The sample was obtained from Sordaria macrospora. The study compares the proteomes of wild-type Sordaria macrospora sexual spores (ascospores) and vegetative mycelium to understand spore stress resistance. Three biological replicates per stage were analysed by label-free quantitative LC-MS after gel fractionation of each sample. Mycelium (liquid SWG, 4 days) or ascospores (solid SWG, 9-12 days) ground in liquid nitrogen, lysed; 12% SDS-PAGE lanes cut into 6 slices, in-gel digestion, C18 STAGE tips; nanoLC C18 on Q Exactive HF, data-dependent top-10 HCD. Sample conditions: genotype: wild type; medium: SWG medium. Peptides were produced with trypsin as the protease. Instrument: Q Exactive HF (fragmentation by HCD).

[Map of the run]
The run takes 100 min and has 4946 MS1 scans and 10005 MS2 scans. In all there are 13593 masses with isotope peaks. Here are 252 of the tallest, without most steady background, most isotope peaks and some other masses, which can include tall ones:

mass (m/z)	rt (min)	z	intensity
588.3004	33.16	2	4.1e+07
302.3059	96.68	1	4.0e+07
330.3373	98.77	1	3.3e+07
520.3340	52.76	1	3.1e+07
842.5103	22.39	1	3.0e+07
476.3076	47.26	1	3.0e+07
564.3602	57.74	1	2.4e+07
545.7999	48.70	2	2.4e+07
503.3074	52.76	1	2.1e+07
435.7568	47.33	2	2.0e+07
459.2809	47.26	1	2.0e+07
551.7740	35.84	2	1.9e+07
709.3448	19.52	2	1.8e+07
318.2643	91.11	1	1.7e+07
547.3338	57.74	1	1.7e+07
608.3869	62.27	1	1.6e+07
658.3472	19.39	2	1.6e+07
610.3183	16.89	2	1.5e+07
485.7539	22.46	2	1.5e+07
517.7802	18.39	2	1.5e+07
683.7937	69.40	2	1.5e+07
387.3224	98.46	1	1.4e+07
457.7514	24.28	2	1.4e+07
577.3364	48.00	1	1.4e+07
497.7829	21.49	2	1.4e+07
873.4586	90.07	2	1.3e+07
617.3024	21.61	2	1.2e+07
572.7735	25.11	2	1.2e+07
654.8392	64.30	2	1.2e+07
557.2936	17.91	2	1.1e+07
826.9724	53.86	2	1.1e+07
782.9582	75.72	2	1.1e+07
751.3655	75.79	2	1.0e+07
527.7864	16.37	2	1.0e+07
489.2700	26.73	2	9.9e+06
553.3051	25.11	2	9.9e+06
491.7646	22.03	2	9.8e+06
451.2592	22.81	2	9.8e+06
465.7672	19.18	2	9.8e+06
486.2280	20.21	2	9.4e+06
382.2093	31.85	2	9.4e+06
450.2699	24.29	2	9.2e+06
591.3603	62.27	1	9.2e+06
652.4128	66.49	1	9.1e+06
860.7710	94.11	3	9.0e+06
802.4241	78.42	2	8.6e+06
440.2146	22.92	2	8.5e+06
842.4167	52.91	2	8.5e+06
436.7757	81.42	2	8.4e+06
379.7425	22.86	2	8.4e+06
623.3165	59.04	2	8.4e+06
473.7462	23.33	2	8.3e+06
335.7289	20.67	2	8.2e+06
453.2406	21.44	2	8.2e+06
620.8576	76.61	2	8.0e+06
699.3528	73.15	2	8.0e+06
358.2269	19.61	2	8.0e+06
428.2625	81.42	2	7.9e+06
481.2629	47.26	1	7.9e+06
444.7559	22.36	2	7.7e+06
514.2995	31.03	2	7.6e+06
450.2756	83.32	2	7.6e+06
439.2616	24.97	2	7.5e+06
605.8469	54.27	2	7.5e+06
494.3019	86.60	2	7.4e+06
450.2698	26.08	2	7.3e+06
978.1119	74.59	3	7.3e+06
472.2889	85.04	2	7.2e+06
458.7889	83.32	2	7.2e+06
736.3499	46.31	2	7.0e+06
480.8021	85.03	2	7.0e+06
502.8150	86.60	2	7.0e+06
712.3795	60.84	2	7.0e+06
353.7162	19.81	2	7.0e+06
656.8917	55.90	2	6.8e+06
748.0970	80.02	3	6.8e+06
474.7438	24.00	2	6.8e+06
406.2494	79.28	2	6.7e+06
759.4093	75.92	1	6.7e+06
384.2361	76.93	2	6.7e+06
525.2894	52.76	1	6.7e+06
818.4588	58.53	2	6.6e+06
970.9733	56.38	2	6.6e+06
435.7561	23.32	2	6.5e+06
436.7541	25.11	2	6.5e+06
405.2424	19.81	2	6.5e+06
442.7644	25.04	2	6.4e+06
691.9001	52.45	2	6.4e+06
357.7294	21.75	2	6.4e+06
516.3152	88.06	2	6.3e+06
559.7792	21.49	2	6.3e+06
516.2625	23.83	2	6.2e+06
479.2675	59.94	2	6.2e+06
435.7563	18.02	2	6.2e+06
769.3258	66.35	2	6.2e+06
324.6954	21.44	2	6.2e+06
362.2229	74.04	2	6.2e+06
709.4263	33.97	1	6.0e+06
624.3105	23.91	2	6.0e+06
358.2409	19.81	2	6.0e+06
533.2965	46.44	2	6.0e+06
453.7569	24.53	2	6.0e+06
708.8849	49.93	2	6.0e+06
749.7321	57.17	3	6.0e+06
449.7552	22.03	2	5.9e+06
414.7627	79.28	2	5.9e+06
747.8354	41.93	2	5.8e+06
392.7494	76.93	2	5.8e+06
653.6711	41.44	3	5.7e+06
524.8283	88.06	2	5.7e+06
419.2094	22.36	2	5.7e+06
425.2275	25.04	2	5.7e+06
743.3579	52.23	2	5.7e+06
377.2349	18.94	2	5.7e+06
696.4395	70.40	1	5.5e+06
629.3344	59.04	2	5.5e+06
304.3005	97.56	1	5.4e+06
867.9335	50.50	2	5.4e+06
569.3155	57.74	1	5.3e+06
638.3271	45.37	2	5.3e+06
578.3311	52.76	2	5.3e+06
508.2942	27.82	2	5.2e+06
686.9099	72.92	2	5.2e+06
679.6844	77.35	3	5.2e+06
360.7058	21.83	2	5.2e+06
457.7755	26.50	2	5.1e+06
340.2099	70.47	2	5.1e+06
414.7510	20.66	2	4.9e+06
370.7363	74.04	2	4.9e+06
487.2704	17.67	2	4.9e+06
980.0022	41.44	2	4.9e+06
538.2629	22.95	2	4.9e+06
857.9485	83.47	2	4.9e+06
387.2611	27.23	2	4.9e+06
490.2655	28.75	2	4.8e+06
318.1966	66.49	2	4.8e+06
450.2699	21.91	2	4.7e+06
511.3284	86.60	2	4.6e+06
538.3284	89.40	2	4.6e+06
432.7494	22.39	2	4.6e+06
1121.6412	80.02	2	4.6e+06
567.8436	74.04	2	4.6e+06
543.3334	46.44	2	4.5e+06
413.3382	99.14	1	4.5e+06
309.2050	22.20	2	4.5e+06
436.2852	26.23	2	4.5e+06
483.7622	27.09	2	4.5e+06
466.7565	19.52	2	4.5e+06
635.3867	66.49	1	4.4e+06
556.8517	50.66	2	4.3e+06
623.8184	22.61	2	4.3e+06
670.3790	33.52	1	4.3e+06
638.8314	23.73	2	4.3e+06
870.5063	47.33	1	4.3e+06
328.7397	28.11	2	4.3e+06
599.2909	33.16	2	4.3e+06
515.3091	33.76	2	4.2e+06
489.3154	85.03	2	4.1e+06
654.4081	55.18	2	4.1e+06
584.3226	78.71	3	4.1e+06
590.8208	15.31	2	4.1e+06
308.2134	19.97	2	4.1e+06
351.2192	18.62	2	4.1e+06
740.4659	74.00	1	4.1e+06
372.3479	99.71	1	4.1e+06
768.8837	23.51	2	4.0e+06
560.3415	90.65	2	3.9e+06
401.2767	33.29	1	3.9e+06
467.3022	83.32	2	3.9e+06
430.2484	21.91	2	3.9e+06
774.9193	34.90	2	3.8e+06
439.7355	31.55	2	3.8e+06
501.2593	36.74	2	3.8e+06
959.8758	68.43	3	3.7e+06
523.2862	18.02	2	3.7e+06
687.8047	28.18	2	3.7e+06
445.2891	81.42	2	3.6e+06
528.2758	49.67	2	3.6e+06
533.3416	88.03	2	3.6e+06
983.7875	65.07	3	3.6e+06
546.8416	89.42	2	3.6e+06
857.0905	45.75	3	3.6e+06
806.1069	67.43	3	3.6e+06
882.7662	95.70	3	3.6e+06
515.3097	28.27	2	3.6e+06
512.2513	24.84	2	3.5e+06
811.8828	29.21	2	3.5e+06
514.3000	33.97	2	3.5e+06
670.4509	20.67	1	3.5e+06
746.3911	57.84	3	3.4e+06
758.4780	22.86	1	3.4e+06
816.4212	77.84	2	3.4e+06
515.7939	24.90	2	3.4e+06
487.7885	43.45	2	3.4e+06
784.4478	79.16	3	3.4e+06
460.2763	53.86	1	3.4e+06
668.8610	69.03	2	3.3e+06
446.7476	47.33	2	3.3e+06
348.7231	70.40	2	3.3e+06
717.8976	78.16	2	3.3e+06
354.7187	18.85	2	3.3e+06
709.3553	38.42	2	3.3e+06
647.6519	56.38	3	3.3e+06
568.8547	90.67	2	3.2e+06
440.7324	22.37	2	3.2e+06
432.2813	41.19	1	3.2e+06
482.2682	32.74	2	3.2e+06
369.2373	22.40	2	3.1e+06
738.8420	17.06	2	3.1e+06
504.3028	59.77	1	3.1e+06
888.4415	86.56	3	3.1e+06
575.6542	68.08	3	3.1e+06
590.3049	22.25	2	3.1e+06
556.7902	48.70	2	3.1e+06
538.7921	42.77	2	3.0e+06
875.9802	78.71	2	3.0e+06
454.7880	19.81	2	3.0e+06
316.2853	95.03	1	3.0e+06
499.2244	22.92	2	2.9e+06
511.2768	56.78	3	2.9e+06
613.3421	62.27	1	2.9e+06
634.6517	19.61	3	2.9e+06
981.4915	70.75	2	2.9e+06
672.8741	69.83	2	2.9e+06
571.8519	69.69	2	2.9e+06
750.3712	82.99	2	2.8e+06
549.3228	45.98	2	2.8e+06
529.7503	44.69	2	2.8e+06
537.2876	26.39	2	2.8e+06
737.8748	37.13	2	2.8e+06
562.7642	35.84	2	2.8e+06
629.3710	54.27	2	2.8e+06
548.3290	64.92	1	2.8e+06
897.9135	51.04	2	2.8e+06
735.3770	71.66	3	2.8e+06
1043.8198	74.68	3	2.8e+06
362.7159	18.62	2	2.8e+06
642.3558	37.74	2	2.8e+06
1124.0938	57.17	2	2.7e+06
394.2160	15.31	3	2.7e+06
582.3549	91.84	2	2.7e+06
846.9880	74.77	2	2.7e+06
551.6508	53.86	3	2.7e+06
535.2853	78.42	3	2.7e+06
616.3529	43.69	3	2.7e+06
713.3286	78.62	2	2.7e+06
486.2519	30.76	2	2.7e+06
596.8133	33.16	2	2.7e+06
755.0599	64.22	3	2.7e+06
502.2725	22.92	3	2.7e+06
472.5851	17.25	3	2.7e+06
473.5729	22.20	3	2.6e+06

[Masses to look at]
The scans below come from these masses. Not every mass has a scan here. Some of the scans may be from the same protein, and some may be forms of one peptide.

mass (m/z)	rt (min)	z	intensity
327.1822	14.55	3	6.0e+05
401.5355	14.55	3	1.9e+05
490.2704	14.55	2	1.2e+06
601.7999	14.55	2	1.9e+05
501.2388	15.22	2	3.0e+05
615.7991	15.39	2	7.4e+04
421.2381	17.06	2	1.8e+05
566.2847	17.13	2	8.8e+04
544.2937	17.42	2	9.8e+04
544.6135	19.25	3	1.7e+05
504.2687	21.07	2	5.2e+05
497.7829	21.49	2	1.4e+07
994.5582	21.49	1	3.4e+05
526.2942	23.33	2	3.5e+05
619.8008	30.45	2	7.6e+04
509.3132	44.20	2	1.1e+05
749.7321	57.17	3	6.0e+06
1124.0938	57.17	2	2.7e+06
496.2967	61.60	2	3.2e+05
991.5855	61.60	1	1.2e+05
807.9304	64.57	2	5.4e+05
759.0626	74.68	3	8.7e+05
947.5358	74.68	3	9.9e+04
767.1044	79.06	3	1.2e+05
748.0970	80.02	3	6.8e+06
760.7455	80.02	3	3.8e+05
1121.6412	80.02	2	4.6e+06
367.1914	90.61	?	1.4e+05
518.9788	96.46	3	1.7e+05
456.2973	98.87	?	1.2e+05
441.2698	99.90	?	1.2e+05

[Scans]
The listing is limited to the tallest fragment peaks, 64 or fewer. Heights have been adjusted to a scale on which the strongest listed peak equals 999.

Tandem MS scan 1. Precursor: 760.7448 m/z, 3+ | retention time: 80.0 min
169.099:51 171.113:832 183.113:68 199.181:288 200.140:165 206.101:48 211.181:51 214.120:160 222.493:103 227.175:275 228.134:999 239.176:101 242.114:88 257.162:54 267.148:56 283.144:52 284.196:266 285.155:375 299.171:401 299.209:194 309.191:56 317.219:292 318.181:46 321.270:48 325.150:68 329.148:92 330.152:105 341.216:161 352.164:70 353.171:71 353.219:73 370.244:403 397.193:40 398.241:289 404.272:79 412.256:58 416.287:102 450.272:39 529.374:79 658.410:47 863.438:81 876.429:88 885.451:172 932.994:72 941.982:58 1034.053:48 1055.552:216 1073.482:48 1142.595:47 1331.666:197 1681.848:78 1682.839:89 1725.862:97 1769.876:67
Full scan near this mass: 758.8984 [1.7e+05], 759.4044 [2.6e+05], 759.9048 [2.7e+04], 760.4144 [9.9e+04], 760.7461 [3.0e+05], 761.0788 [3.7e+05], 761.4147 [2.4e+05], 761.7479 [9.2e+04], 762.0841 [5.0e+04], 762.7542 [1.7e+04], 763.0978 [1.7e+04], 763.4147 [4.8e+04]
First choice: AVGGIIPANSTLIFETELVGIK with a calcium ion in place of two protons (+37.947 Da); the site is not settled
How sure: possible, 40%
Runners-up: none
From: peptidylprolyl isomerase (SMACR_04446, A0A8S8ZUN0), if the peptide is right
Interpreted peaks: 317.219 = y3, 416.287 = y4, 529.374 = y5, 658.410 = y6, 1769.876 = y16, 885.451 = y16 2+, 941.982 = y17 2+, 1055.552 = y20 2+, 171.113 = b2, 228.134 = b3, 285.155 = b4, 398.241 = b5, 299.209 = y3-H2O, 932.994 = y17-H2O 2+, 267.148 = b4-H2O, 200.140 = a3, 257.162 = a4, 370.244 = a5, 169.099 = int. PA, 199.181 = int. II-CO, 214.120 = int. VGG, 227.175 = int. II, 284.196 = int. GII, 341.216 = int. GGII

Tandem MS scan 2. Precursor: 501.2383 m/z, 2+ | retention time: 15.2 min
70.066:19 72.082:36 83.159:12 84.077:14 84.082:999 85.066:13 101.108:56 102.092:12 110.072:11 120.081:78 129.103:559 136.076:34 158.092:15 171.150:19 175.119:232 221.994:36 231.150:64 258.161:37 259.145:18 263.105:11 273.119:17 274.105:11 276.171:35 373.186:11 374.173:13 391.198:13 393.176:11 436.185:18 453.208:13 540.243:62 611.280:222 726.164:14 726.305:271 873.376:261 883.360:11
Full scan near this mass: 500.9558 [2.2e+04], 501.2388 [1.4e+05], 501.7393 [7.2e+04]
First choice: KFDASYDR
How sure: confident, 99%
Runners-up: none
From: peptidylprolyl isomerase (SMACR_04446, A0A8S8ZUN0)
Interpreted peaks: 175.119 = y1, 453.208 = y3, 540.243 = y4, 611.280 = y5, 726.305 = y6, 873.376 = y7, 276.171 = b2, 391.198 = b3, 158.092 = y1-NH3, 273.119 = y2-NH3, 436.185 = y3-NH3, 258.161 = b2-H2O, 259.145 = b2-NH3, 373.186 = b3-H2O, 374.173 = b3-NH3, 101.108 = a1, 263.105 = int. FD, 274.105 = int. DAS, 84.082 = imm(K-NH3), 120.081 = imm(F), 136.076 = imm(Y)

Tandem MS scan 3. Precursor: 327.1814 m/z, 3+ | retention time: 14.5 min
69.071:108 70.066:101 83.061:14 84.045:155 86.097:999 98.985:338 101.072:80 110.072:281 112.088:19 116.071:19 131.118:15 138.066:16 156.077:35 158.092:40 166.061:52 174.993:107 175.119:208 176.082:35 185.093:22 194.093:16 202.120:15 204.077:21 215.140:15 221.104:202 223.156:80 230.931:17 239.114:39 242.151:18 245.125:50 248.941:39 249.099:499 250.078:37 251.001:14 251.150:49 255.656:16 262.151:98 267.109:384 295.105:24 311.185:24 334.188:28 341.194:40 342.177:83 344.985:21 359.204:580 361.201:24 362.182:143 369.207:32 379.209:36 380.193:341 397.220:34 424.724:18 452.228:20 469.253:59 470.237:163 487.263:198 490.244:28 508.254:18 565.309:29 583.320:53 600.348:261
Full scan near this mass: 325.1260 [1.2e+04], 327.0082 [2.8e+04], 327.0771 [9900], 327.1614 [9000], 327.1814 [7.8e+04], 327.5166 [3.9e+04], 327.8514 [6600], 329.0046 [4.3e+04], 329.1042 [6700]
First choice: IEHIQPSR
How sure: probable, 90%
Runners-up: none
From: Uncharacterized protein (SMACR_05393, A0A8S8ZQY0)
Interpreted peaks: 175.119 = y1, 262.151 = y2, 359.204 = y3, 487.263 = y4, 600.348 = y5, 369.207 = y6 2+, 380.193 = b3, 158.092 = y1-NH3, 245.125 = y2-NH3, 341.194 = y3-H2O, 342.177 = y3-NH3, 469.253 = y4-H2O, 470.237 = y4-NH3, 583.320 = y5-NH3, 424.724 = y7-H2O 2+, 362.182 = b3-H2O, 215.140 = a2, 185.093 = int. PS, 223.156 = int. HI-CO, 239.114 = int. EH-CO, 242.151 = int. IQ, 249.099 = int. EH-H2O, 251.150 = int. HI, 267.109 = int. EH, 379.209 = int. HIQ, 508.254 = int. EHIQ, 70.066 = imm(P), 84.045 = imm(E-H2O), 86.097 = imm(L/I), 101.072 = imm(Q), 110.072 = imm(H), 112.088 = imm(R-NH3)

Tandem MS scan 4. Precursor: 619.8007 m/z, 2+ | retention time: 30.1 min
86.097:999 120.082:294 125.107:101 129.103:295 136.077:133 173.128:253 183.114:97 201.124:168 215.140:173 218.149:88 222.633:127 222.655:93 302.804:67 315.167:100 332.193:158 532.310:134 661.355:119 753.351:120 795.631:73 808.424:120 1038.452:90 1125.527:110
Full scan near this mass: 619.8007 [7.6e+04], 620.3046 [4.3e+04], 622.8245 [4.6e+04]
First choice: LSDDFESINAK
How sure: confident, 99%
Runners-up: none
From: Hemerythrin-like domain-containing protein (SMACR_12124, A0A8S8ZZ56)
Interpreted peaks: 218.149 = y2, 332.193 = y3, 532.310 = y5, 661.355 = y6, 808.424 = y7, 201.124 = b2, 129.103 = y1-H2O, 315.167 = y3-NH3, 183.114 = b2-H2O, 173.128 = a2, 86.097 = imm(L/I), 120.082 = imm(F)

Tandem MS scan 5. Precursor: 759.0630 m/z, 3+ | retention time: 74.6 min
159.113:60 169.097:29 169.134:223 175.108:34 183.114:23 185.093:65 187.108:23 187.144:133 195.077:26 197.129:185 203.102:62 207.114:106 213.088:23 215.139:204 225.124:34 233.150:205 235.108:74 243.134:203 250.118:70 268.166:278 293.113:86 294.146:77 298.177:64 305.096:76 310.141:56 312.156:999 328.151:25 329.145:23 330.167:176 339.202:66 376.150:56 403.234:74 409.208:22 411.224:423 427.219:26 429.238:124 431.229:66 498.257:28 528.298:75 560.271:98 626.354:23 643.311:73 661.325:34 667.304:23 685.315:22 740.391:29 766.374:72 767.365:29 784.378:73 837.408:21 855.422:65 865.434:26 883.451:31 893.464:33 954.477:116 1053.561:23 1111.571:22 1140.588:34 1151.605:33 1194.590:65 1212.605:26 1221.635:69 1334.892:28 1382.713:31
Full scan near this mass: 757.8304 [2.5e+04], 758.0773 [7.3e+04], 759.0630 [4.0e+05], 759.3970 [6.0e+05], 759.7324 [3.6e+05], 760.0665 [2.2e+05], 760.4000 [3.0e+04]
First choice: (+27.99)-TISVVDNKPETVAPVAYETTI
How sure: possible, 40%
Runners-up: none
From: Uncharacterized protein (SMACR_05393, A0A8S8ZQY0), if the peptide is right
Interpreted peaks: 233.150 = y2, 893.464 = y8, 243.134 = b2, 330.167 = b3, 429.238 = b4, 528.298 = b5, 1111.571 = b10, 1212.605 = b11, 1382.713 = b13, 740.391 = b14 2+, 865.434 = y16-H2O 2+, 225.124 = b2-H2O, 312.156 = b3-H2O, 411.224 = b4-H2O, 1194.590 = b11-H2O, 215.139 = a2, 159.113 = int. SV-CO, 169.097 = int. AP, 169.134 = int. PV-CO, 175.108 = int. TT-CO, 185.093 = int. TT-H2O, 187.108 = int. SV, 197.129 = int. PV, 203.102 = int. TT, 207.114 = int. AY-CO, 235.108 = int. AY, 268.166 = int. VAP, 293.113 = int. YE, 310.141 = int. PET-H2O, 328.151 = int. PET, 329.145 = int. VDN, 339.202 = int. APVA, 427.219 = int. PETV, 431.229 = int. PVAY, 498.257 = int. PETVA, 560.271 = int. PVAYE, 661.325 = int. PVAYET

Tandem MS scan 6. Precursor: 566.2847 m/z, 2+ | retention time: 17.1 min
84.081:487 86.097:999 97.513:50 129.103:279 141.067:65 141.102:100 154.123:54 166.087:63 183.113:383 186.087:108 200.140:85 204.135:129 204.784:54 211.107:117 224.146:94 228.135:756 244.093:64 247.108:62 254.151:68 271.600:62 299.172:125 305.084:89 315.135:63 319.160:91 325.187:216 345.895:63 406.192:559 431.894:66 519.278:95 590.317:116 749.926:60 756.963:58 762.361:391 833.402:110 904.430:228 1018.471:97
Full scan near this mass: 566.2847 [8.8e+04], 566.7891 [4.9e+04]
First choice: LNAAGDAISD(+57.02)K
How sure: likely, 70%
Runners-up: LNAAGDAISDK(+57.02) - unlikely, 5%
Positional isomers that this scan does not fully resolve.
From: Glucose-repressible protein (SMACR_02601, A0A8S9A659), if the peptide is right
Interpreted peaks (best match): 319.160 = y2, 406.192 = y3, 519.278 = y4, 590.317 = y5, 762.361 = y7, 833.402 = y8, 904.430 = y9, 1018.471 = y10, 228.135 = b2, 299.172 = b3, 129.103 = y1-H2O, 211.107 = b2-NH3, 200.140 = a2, 186.087 = int. NA, 244.093 = int. AGD, 84.081 = imm(K-NH3), 86.097 = imm(L/I)

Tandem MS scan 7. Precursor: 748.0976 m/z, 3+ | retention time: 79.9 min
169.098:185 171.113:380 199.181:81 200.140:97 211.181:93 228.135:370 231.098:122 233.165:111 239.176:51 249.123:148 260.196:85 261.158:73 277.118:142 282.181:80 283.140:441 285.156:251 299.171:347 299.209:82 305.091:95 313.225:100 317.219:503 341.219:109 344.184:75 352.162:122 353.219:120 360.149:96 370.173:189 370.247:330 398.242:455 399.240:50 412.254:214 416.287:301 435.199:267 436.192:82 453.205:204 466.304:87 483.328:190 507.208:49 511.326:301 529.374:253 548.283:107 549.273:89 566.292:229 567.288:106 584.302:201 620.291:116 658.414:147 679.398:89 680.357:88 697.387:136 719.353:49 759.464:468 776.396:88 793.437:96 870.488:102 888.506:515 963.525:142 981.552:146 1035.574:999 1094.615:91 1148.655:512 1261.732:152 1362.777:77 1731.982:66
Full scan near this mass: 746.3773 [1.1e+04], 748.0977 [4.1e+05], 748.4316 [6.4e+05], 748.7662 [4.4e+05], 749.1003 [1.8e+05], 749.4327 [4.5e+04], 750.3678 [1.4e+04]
First choice: AVGGIIPANSTLIFETELVGIK
How sure: confident, 99%
Runners-up: none
From: peptidylprolyl isomerase (SMACR_04446, A0A8S8ZUN0)
Interpreted peaks: 260.196 = y2, 317.219 = y3, 416.287 = y4, 529.374 = y5, 658.414 = y6, 759.464 = y7, 888.506 = y8, 1035.574 = y9, 1148.655 = y10, 1261.732 = y11, 1362.777 = y12, 1731.982 = y16, 171.113 = b2, 228.135 = b3, 285.156 = b4, 398.242 = b5, 511.326 = b6, 981.552 = b11, 1094.615 = b12, 299.209 = y3-H2O, 870.488 = y8-H2O, 963.525 = b11-H2O, 200.140 = a3, 370.247 = a5, 483.328 = a6, 169.098 = int. PA, 231.098 = int. ET, 233.165 = int. IF-CO, 249.123 = int. FE-CO, 261.158 = int. IF, 277.118 = int. FE, 282.181 = int. IPA, 283.140 = int. PAN, 341.219 = int. GGII, 344.184 = int. TEL, 370.173 = int. PANS, 507.208 = int. FETE, 584.302 = int. PANSTL

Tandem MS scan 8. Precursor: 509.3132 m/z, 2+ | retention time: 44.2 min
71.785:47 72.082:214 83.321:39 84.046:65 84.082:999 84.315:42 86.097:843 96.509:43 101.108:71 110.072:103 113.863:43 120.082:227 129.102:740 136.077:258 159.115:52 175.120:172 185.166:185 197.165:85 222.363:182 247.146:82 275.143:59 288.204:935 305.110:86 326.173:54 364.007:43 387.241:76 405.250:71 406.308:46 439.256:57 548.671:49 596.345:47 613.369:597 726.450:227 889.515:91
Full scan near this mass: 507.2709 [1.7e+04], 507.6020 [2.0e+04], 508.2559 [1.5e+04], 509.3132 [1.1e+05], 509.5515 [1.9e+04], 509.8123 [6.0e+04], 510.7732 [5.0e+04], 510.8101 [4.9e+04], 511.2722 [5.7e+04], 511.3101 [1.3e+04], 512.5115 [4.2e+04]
First choice: KYLPLDLR
How sure: probable, 90%
Runners-up: none
From: 60S ribosomal protein L35 (SMACR_04365, A0A8S9A0P2)
Interpreted peaks: 175.120 = y1, 288.204 = y2, 613.369 = y5, 726.450 = y6, 889.515 = y7, 405.250 = b3, 596.345 = y5-NH3, 275.143 = b2-NH3, 387.241 = b3-H2O, 101.108 = a1, 326.173 = int. PLD, 439.256 = int. LPLD, 84.082 = imm(K-NH3), 86.097 = imm(L/I), 136.077 = imm(Y)

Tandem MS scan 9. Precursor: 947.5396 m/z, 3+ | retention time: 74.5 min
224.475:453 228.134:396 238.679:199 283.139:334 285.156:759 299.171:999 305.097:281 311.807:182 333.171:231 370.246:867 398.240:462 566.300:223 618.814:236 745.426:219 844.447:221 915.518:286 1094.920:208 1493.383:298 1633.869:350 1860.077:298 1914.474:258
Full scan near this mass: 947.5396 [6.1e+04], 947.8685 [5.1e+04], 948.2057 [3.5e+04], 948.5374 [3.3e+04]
Relative to scan 7, this peptide measures about 598.33 Da heavier. The peaks in common include scan 7's b3, b4 and b5. Moved by the same mass: that scan's y9 to 1633.869 (y15 here), y11 to 1860.077 (y17 here).
First choice: AVGGIIPANSTLIFETELVGIKGVQKGE
How sure: probable, 90%
Runners-up: none
From: peptidylprolyl isomerase (SMACR_04446, A0A8S8ZUN0)
Interpreted peaks: 333.171 = y3, 745.426 = y7, 915.518 = y9, 1633.869 = y15, 1860.077 = y17, 228.134 = b3, 285.156 = b4, 398.240 = b5, 370.246 = a5, 283.139 = int. PAN

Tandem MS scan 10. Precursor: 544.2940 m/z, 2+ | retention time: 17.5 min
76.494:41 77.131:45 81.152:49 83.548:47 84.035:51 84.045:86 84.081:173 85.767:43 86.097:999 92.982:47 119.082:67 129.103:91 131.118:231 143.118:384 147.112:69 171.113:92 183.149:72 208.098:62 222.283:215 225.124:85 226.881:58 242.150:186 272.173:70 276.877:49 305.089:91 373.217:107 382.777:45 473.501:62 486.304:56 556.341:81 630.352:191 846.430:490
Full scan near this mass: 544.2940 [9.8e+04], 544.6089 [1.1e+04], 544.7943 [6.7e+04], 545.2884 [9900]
First choice: IQTDGSITPR
How sure: confident, 99%
Runners-up: none
From: DNA-directed RNA polymerase RBP11-like dimerisation domain-containing protein (SMACR_02632, A0A8S9A5K0)
Interpreted peaks: 272.173 = y2, 373.217 = y3, 486.304 = y4, 630.352 = y6, 846.430 = y8, 242.150 = b2, 225.124 = b2-NH3, 84.045 = imm(Q-NH3), 86.097 = imm(L/I)

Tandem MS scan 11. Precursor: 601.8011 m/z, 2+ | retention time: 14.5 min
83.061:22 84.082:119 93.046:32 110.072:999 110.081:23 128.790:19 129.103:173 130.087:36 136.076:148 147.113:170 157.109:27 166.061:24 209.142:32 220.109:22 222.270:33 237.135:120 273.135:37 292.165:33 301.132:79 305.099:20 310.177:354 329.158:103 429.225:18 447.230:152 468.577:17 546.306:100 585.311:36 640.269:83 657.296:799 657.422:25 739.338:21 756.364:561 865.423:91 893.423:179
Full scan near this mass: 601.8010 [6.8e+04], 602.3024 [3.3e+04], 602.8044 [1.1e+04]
First choice: RGDNVDVHYK
How sure: confident, 99%
Runners-up: none
From: peptidylprolyl isomerase (SMACR_04446, A0A8S8ZUN0)
Interpreted peaks: 147.113 = y1, 310.177 = y2, 546.306 = y4, 329.158 = b3, 657.296 = b6, 756.364 = b7, 893.423 = b8, 129.103 = y1-H2O, 130.087 = y1-NH3, 292.165 = y2-H2O, 429.225 = y3-H2O, 640.269 = b6-NH3, 739.338 = b7-NH3, 865.423 = a8, 209.142 = int. VH-CO, 237.135 = int. VH, 273.135 = int. HY-CO, 301.132 = int. HY, 84.082 = imm(K-NH3), 110.072 = imm(H), 136.076 = imm(Y)

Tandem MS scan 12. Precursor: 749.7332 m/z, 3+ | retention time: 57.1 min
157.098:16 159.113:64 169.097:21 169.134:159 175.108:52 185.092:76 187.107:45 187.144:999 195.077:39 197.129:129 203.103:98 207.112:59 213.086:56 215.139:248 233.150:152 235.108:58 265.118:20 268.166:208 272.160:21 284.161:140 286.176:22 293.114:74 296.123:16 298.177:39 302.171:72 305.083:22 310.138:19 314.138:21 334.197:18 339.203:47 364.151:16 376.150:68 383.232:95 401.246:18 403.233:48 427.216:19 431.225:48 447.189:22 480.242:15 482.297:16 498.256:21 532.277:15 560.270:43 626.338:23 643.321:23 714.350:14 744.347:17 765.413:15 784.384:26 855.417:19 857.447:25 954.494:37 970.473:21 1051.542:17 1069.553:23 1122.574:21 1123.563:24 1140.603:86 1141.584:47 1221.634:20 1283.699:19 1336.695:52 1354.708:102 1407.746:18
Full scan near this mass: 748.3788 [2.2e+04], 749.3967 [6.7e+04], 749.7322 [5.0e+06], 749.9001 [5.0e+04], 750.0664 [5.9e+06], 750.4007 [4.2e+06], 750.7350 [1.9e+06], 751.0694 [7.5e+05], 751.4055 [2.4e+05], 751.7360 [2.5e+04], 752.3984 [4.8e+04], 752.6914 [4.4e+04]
First choice: TISVVDNKPETVAPVAYETTI
How sure: probable, 90%
Runners-up: none
From: Uncharacterized protein (SMACR_05393, A0A8S8ZQY0)
Interpreted peaks: 233.150 = y2, 334.197 = y3, 215.139 = b2, 302.171 = b3, 401.246 = b4, 1283.699 = b12, 1354.708 = b13, 197.129 = b2-H2O, 284.161 = b3-H2O, 383.232 = b4-H2O, 482.297 = b5-H2O, 1336.695 = b13-H2O, 187.144 = a2, 159.113 = int. SV-CO, 169.097 = int. AP, 175.108 = int. TT-CO, 185.092 = int. TT-H2O, 187.107 = int. SV, 203.103 = int. TT, 207.112 = int. AY-CO, 235.108 = int. AY, 265.118 = int. YE-CO, 268.166 = int. VAP, 272.160 = int. TVA, 286.176 = int. SVV, 293.114 = int. YE, 339.203 = int. APVA, 364.151 = int. AYE, 427.216 = int. PETV, 498.256 = int. PETVA, 560.270 = int. PVAYE

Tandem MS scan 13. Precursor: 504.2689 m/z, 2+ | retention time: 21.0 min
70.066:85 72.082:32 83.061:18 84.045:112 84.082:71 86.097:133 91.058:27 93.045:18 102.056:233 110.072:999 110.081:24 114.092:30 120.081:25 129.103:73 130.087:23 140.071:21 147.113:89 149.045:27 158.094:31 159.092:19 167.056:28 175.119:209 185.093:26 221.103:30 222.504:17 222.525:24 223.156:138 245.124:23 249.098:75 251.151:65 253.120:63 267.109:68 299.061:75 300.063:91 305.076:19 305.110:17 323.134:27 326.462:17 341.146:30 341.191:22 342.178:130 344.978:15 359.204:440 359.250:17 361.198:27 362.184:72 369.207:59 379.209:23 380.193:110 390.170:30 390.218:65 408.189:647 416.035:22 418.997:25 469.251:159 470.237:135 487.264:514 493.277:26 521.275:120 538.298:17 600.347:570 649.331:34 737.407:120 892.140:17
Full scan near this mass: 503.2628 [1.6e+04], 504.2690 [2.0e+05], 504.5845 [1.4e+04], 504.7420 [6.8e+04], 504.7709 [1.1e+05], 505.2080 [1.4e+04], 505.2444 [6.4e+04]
Relative to scan 3, this peptide measures about 28.00 Da heavier. Shared peaks include scan 3's y1, y3, y4, y5 and y6 2+. Shifted by that mass: scan 3's b3 to 408.189.
First choice: (+27.99)-IEHIQPSR
How sure: probable, 90%
Runners-up: none
From: Uncharacterized protein (SMACR_05393, A0A8S8ZQY0)
Interpreted peaks: 175.119 = y1, 359.204 = y3, 487.264 = y4, 600.347 = y5, 737.407 = y6, 369.207 = y6 2+, 408.189 = b3, 521.275 = b4, 649.331 = b5, 158.094 = y1-NH3, 245.124 = y2-NH3, 341.191 = y3-H2O, 342.178 = y3-NH3, 469.251 = y4-H2O, 470.237 = y4-NH3, 253.120 = b2-H2O, 114.092 = a1, 380.193 = a3, 493.277 = a4, 185.093 = int. PS, 223.156 = int. HI-CO, 249.098 = int. EH-H2O, 251.151 = int. HI, 267.109 = int. EH, 379.209 = int. HIQ, 70.066 = imm(P), 84.045 = imm(E-H2O), 86.097 = imm(L/I), 102.056 = imm(E), 110.072 = imm(H)

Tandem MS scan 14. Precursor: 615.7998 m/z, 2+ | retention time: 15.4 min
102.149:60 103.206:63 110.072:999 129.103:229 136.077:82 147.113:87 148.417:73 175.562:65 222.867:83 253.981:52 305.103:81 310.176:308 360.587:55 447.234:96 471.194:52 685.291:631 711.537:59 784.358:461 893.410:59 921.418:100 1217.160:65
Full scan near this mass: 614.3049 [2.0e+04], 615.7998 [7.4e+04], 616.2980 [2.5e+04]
Compared with scan 11, this peptide measures about 28.00 Da heavier. Recurring here: that scan's y1 and y2. Shifted by that mass: scan 11's b6 to 685.291, b7 to 784.358, b8 to 921.418.
First choice: (+27.99)-RGDNVDVHYK
How sure: likely, 70%
Runners-up: none
From: peptidylprolyl isomerase (SMACR_04446, A0A8S8ZUN0), if the peptide is right
Interpreted peaks: 147.113 = y1, 310.176 = y2, 447.234 = y3, 471.194 = b4, 685.291 = b6, 784.358 = b7, 921.418 = b8, 129.103 = y1-H2O, 110.072 = imm(H), 136.077 = imm(Y)

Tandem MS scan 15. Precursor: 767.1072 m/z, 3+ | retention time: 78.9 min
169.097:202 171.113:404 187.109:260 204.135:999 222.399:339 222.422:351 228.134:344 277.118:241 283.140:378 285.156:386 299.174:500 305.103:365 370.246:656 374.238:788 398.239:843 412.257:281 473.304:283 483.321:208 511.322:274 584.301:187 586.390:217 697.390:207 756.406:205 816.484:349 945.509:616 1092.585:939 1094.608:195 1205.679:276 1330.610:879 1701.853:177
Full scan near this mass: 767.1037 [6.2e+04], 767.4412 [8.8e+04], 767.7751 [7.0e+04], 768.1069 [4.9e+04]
First choice: unidentified

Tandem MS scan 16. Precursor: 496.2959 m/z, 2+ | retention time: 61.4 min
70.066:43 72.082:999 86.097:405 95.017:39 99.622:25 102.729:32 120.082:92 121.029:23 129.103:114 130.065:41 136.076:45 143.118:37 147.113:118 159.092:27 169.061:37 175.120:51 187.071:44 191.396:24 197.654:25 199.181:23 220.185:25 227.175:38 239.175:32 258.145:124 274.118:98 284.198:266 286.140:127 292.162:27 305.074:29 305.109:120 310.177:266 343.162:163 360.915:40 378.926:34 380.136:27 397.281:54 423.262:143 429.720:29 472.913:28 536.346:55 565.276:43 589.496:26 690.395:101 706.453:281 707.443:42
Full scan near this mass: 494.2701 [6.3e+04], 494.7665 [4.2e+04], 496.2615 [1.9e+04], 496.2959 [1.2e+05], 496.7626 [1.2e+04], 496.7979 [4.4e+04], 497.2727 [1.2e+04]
First choice: (+27.99)-SAVGIIIYK
How sure: probable, 90%
Runners-up: none
From: Uncharacterized protein (SMACR_05393, A0A8S8ZQY0)
Interpreted peaks: 147.113 = y1, 310.177 = y2, 423.262 = y3, 536.346 = y4, 706.453 = y6, 187.071 = b2, 286.140 = b3, 343.162 = b4, 129.103 = y1-H2O, 169.061 = b2-H2O, 258.145 = a3, 199.181 = int. II-CO, 227.175 = int. II, 284.198 = int. GII, 397.281 = int. GIII, 72.082 = imm(V), 86.097 = imm(L/I), 136.076 = imm(Y)

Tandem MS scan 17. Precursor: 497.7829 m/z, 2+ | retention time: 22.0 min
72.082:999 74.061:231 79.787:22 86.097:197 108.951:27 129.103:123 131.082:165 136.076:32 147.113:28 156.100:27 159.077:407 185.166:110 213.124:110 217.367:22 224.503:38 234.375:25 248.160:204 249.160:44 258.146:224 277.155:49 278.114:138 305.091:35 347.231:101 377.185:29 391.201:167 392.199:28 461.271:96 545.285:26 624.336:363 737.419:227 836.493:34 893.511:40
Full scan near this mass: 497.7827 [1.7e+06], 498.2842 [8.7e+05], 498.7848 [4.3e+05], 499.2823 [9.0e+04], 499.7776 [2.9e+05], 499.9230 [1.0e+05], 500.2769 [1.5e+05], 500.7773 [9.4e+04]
First choice: TGVIYNVTK
How sure: confident, 99%
Runners-up: none
From: Uncharacterized protein (SMACR_05393, A0A8S8ZQY0)
Interpreted peaks: 147.113 = y1, 248.160 = y2, 347.231 = y3, 461.271 = y4, 624.336 = y5, 737.419 = y6, 836.493 = y7, 893.511 = y8, 159.077 = b2, 258.146 = b3, 129.103 = y1-H2O, 74.061 = a1, 131.082 = a2, 249.160 = int. IY-CO, 277.155 = int. IY, 278.114 = int. YN, 377.185 = int. YNV, 391.201 = int. IYN, 72.082 = imm(V), 86.097 = imm(L/I), 136.076 = imm(Y)

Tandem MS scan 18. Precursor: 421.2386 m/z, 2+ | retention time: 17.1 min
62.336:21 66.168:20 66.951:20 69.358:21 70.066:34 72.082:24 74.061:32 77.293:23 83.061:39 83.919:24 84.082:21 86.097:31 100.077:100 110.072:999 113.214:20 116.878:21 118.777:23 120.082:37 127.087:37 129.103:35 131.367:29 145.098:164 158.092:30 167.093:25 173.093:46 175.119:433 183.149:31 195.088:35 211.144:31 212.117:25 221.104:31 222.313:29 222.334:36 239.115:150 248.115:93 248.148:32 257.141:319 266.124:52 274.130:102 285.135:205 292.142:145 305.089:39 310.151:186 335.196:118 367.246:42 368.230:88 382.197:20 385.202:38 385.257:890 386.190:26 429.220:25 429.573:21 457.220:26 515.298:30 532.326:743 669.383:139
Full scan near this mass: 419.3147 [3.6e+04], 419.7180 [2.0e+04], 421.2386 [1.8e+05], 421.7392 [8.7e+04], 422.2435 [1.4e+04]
First choice: ATHFPLR
How sure: probable, 90%
Runners-up: none
From: 60S ribosomal protein L35 (SMACR_04365, A0A8S9A0P2)
Interpreted peaks: 175.119 = y1, 385.257 = y3, 532.326 = y4, 669.383 = y5, 335.196 = y5 2+, 173.093 = b2, 310.151 = b3, 457.220 = b4, 158.092 = y1-NH3, 367.246 = y3-H2O, 368.230 = y3-NH3, 515.298 = y4-NH3, 292.142 = b3-H2O, 145.098 = a2, 183.149 = int. PL-CO, 211.144 = int. PL, 221.104 = int. TH-H2O, 239.115 = int. TH, 257.141 = int. HF-CO, 285.135 = int. HF, 70.066 = imm(P), 74.061 = imm(T), 86.097 = imm(L/I), 110.072 = imm(H), 120.082 = imm(F)

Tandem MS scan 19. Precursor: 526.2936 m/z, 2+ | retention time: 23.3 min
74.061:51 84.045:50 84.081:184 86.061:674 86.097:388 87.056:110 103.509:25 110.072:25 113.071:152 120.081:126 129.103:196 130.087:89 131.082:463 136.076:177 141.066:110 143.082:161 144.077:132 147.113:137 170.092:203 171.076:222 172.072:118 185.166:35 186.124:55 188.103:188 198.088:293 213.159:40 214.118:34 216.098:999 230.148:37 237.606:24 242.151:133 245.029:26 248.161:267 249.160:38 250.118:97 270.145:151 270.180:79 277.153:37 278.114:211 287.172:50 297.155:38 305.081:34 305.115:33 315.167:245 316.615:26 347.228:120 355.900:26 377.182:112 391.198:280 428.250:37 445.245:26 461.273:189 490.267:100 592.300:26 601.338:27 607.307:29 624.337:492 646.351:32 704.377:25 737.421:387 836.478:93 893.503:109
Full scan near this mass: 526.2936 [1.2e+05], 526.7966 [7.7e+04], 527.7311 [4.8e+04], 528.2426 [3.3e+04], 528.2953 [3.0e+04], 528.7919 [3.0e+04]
Compared with scan 17, this peptide measures about 57.02 Da heavier. The peaks in common include that scan's y1, y2, y3, y4, y5, y6 and y8. Shifted by that mass: that scan's b2 to 216.098, b3 to 315.167.
First choice: (+57.02)-TGVIYNVTK
How sure: probable, 85%
Runners-up: none
From: Uncharacterized protein (SMACR_05393, A0A8S8ZQY0)
Interpreted peaks: 147.113 = y1, 248.161 = y2, 347.228 = y3, 461.273 = y4, 624.337 = y5, 737.421 = y6, 893.503 = y8, 216.098 = b2, 315.167 = b3, 428.250 = b4, 129.103 = y1-H2O, 130.087 = y1-NH3, 230.148 = y2-H2O, 607.307 = y5-NH3, 198.088 = b2-H2O, 297.155 = b3-H2O, 131.082 = a1, 188.103 = a2, 287.172 = a3, 185.166 = int. VI-CO, 186.124 = int. NV-CO, 213.159 = int. VI, 214.118 = int. NV, 249.160 = int. IY-CO, 250.118 = int. YN-CO, 270.180 = int. GVI, 277.153 = int. IY, 278.114 = int. YN, 377.182 = int. YNV, 391.198 = int. IYN, 490.267 = int. VIYN, 74.061 = imm(T), 84.081 = imm(K-NH3), 86.097 = imm(L/I), 87.056 = imm(N), 136.076 = imm(Y)

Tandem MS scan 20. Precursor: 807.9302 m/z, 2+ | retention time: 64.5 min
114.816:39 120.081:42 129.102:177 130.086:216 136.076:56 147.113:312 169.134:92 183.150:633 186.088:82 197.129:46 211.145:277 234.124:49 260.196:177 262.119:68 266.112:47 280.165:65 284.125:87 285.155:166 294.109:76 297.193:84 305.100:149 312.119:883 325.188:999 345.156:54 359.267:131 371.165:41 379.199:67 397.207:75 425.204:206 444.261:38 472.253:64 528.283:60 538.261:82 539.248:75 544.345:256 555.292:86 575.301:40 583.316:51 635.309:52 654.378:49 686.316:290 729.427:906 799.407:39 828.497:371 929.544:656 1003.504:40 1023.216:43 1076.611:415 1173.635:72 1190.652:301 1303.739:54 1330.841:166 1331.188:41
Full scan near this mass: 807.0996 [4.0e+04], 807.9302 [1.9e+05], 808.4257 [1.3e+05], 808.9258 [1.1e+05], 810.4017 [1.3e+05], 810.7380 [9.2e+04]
First choice: (+27.99)-GEPLNFTVGQGQVIK
How sure: probable, 90%
Runners-up: none
From: peptidylprolyl isomerase (SMACR_04446, A0A8S8ZUN0)
Interpreted peaks: 147.113 = y1, 260.196 = y2, 359.267 = y3, 544.345 = y5, 729.427 = y7, 828.497 = y8, 929.544 = y9, 1076.611 = y10, 1190.652 = y11, 1303.739 = y12, 312.119 = b3, 425.204 = b4, 539.248 = b5, 686.316 = b6, 129.102 = y1-H2O, 130.086 = y1-NH3, 1173.635 = y11-NH3, 294.109 = b3-H2O, 284.125 = a3, 397.207 = a4, 183.150 = int. PL-CO, 186.088 = int. GQ, 211.145 = int. PL, 234.124 = int. NF-CO, 262.119 = int. NF, 285.155 = int. VGQ, 325.188 = int. PLN, 371.165 = int. GQGQ, 472.253 = int. PLNF, 120.081 = imm(F)

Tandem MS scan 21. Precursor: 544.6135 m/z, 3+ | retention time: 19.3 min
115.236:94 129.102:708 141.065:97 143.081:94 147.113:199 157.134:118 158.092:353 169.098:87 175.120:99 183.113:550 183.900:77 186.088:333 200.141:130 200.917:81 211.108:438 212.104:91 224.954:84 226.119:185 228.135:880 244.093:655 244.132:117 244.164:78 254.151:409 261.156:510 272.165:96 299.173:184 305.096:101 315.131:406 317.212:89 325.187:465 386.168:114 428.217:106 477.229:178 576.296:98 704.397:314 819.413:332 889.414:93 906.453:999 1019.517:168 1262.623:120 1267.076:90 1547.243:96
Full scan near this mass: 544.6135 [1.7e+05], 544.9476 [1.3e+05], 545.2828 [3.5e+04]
First choice: LNAAGDAISDKVSENK
How sure: confident, 99%
Runners-up: none
From: Glucose-repressible protein (SMACR_02601, A0A8S9A659)
Interpreted peaks: 147.113 = y1, 261.156 = y2, 477.229 = y4, 576.296 = y5, 704.397 = y6, 819.413 = y7, 906.453 = y8, 1019.517 = y9, 1262.623 = y12, 228.135 = b2, 299.173 = b3, 129.102 = y1-H2O, 244.132 = y2-NH3, 889.414 = y8-NH3, 211.108 = b2-NH3, 200.141 = a2, 143.081 = int. AA, 158.092 = int. NA-CO, 186.088 = int. NA, 244.093 = int. EN, 315.131 = int. AAGD

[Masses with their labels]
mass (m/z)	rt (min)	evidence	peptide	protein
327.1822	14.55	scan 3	IEHIQPSR	Uncharacterized protein (A0A8S8ZQY0)
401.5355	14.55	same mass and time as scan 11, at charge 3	RGDNVDVHYK	peptidylprolyl isomerase (A0A8S8ZUN0)
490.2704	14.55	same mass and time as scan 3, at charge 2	IEHIQPSR	Uncharacterized protein (A0A8S8ZQY0)
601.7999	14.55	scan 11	RGDNVDVHYK	peptidylprolyl isomerase (A0A8S8ZUN0)
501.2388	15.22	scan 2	KFDASYDR	peptidylprolyl isomerase (A0A8S8ZUN0)
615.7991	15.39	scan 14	(+27.99)-RGDNVDVHYK (uncertain)	peptidylprolyl isomerase (A0A8S8ZUN0), if the peptide is right
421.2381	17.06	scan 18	ATHFPLR	60S ribosomal protein L35 (A0A8S9A0P2)
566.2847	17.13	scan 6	LNAAGDAISD(+57.02)K (uncertain)	Glucose-repressible protein (A0A8S9A659), if the peptide is right
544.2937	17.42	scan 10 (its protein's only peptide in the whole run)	IQTDGSITPR	DNA-directed RNA polymerase RBP11-like dimerisation domain-containing protein (A0A8S9A5K0) (rests on one peptide)
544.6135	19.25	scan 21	LNAAGDAISDKVSENK	Glucose-repressible protein (A0A8S9A659)
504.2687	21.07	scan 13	(+27.99)-IEHIQPSR	Uncharacterized protein (A0A8S8ZQY0)
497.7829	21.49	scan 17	TGVIYNVTK	Uncharacterized protein (A0A8S8ZQY0)
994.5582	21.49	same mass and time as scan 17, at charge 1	TGVIYNVTK	Uncharacterized protein (A0A8S8ZQY0)
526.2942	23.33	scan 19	(+57.02)-TGVIYNVTK	Uncharacterized protein (A0A8S8ZQY0)
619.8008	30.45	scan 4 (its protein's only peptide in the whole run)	LSDDFESINAK	Hemerythrin-like domain-containing protein (A0A8S8ZZ56) (rests on one peptide)
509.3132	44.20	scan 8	KYLPLDLR	60S ribosomal protein L35 (A0A8S9A0P2)
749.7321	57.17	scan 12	TISVVDNKPETVAPVAYETTI	Uncharacterized protein (A0A8S8ZQY0)
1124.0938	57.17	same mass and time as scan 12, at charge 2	TISVVDNKPETVAPVAYETTI	Uncharacterized protein (A0A8S8ZQY0)
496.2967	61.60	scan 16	(+27.99)-SAVGIIIYK	Uncharacterized protein (A0A8S8ZQY0)
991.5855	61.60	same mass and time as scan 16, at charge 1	(+27.99)-SAVGIIIYK	Uncharacterized protein (A0A8S8ZQY0)
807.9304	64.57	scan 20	(+27.99)-GEPLNFTVGQGQVIK	peptidylprolyl isomerase (A0A8S8ZUN0)
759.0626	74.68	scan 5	(+27.99)-TISVVDNKPETVAPVAYETTI (only a guess)	Uncharacterized protein (A0A8S8ZQY0), if the peptide is right
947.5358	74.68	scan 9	AVGGIIPANSTLIFETELVGIKGVQKGE	peptidylprolyl isomerase (A0A8S8ZUN0)
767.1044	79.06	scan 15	unknown	-
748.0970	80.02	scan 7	AVGGIIPANSTLIFETELVGIK	peptidylprolyl isomerase (A0A8S8ZUN0)
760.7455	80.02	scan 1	AVGGIIPANSTLIFETELVGIK with a calcium ion in place of two protons (+37.947 Da) (unlocalised) (only a guess)	peptidylprolyl isomerase (A0A8S8ZUN0), if the peptide is right
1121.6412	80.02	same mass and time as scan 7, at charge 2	AVGGIIPANSTLIFETELVGIK	peptidylprolyl isomerase (A0A8S8ZUN0)
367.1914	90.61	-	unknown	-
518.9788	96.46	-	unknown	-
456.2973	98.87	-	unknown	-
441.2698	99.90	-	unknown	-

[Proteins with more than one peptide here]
- Scans 2, 7, 9, 11 and 20: 5 peptides of peptidylprolyl isomerase (SMACR_04446, A0A8S8ZUN0). These scans cover residues 81-90, 98-120 and 149-176 of its 176 residues. Scans 1 and 14 may belong here too.
- Scans 3, 12, 13, 16, 17 and 19: 4 peptides of Uncharacterized protein (SMACR_05393, A0A8S8ZQY0). These scans cover residues 61-78, 93-100 and 140-160 of its 160 residues. Scan 5 may belong here too.
- Scans 8 and 18: 2 peptides of 60S ribosomal protein L35 (SMACR_04365, A0A8S9A0P2). These scans cover residues 80-87 and 114-120 of its 154 residues.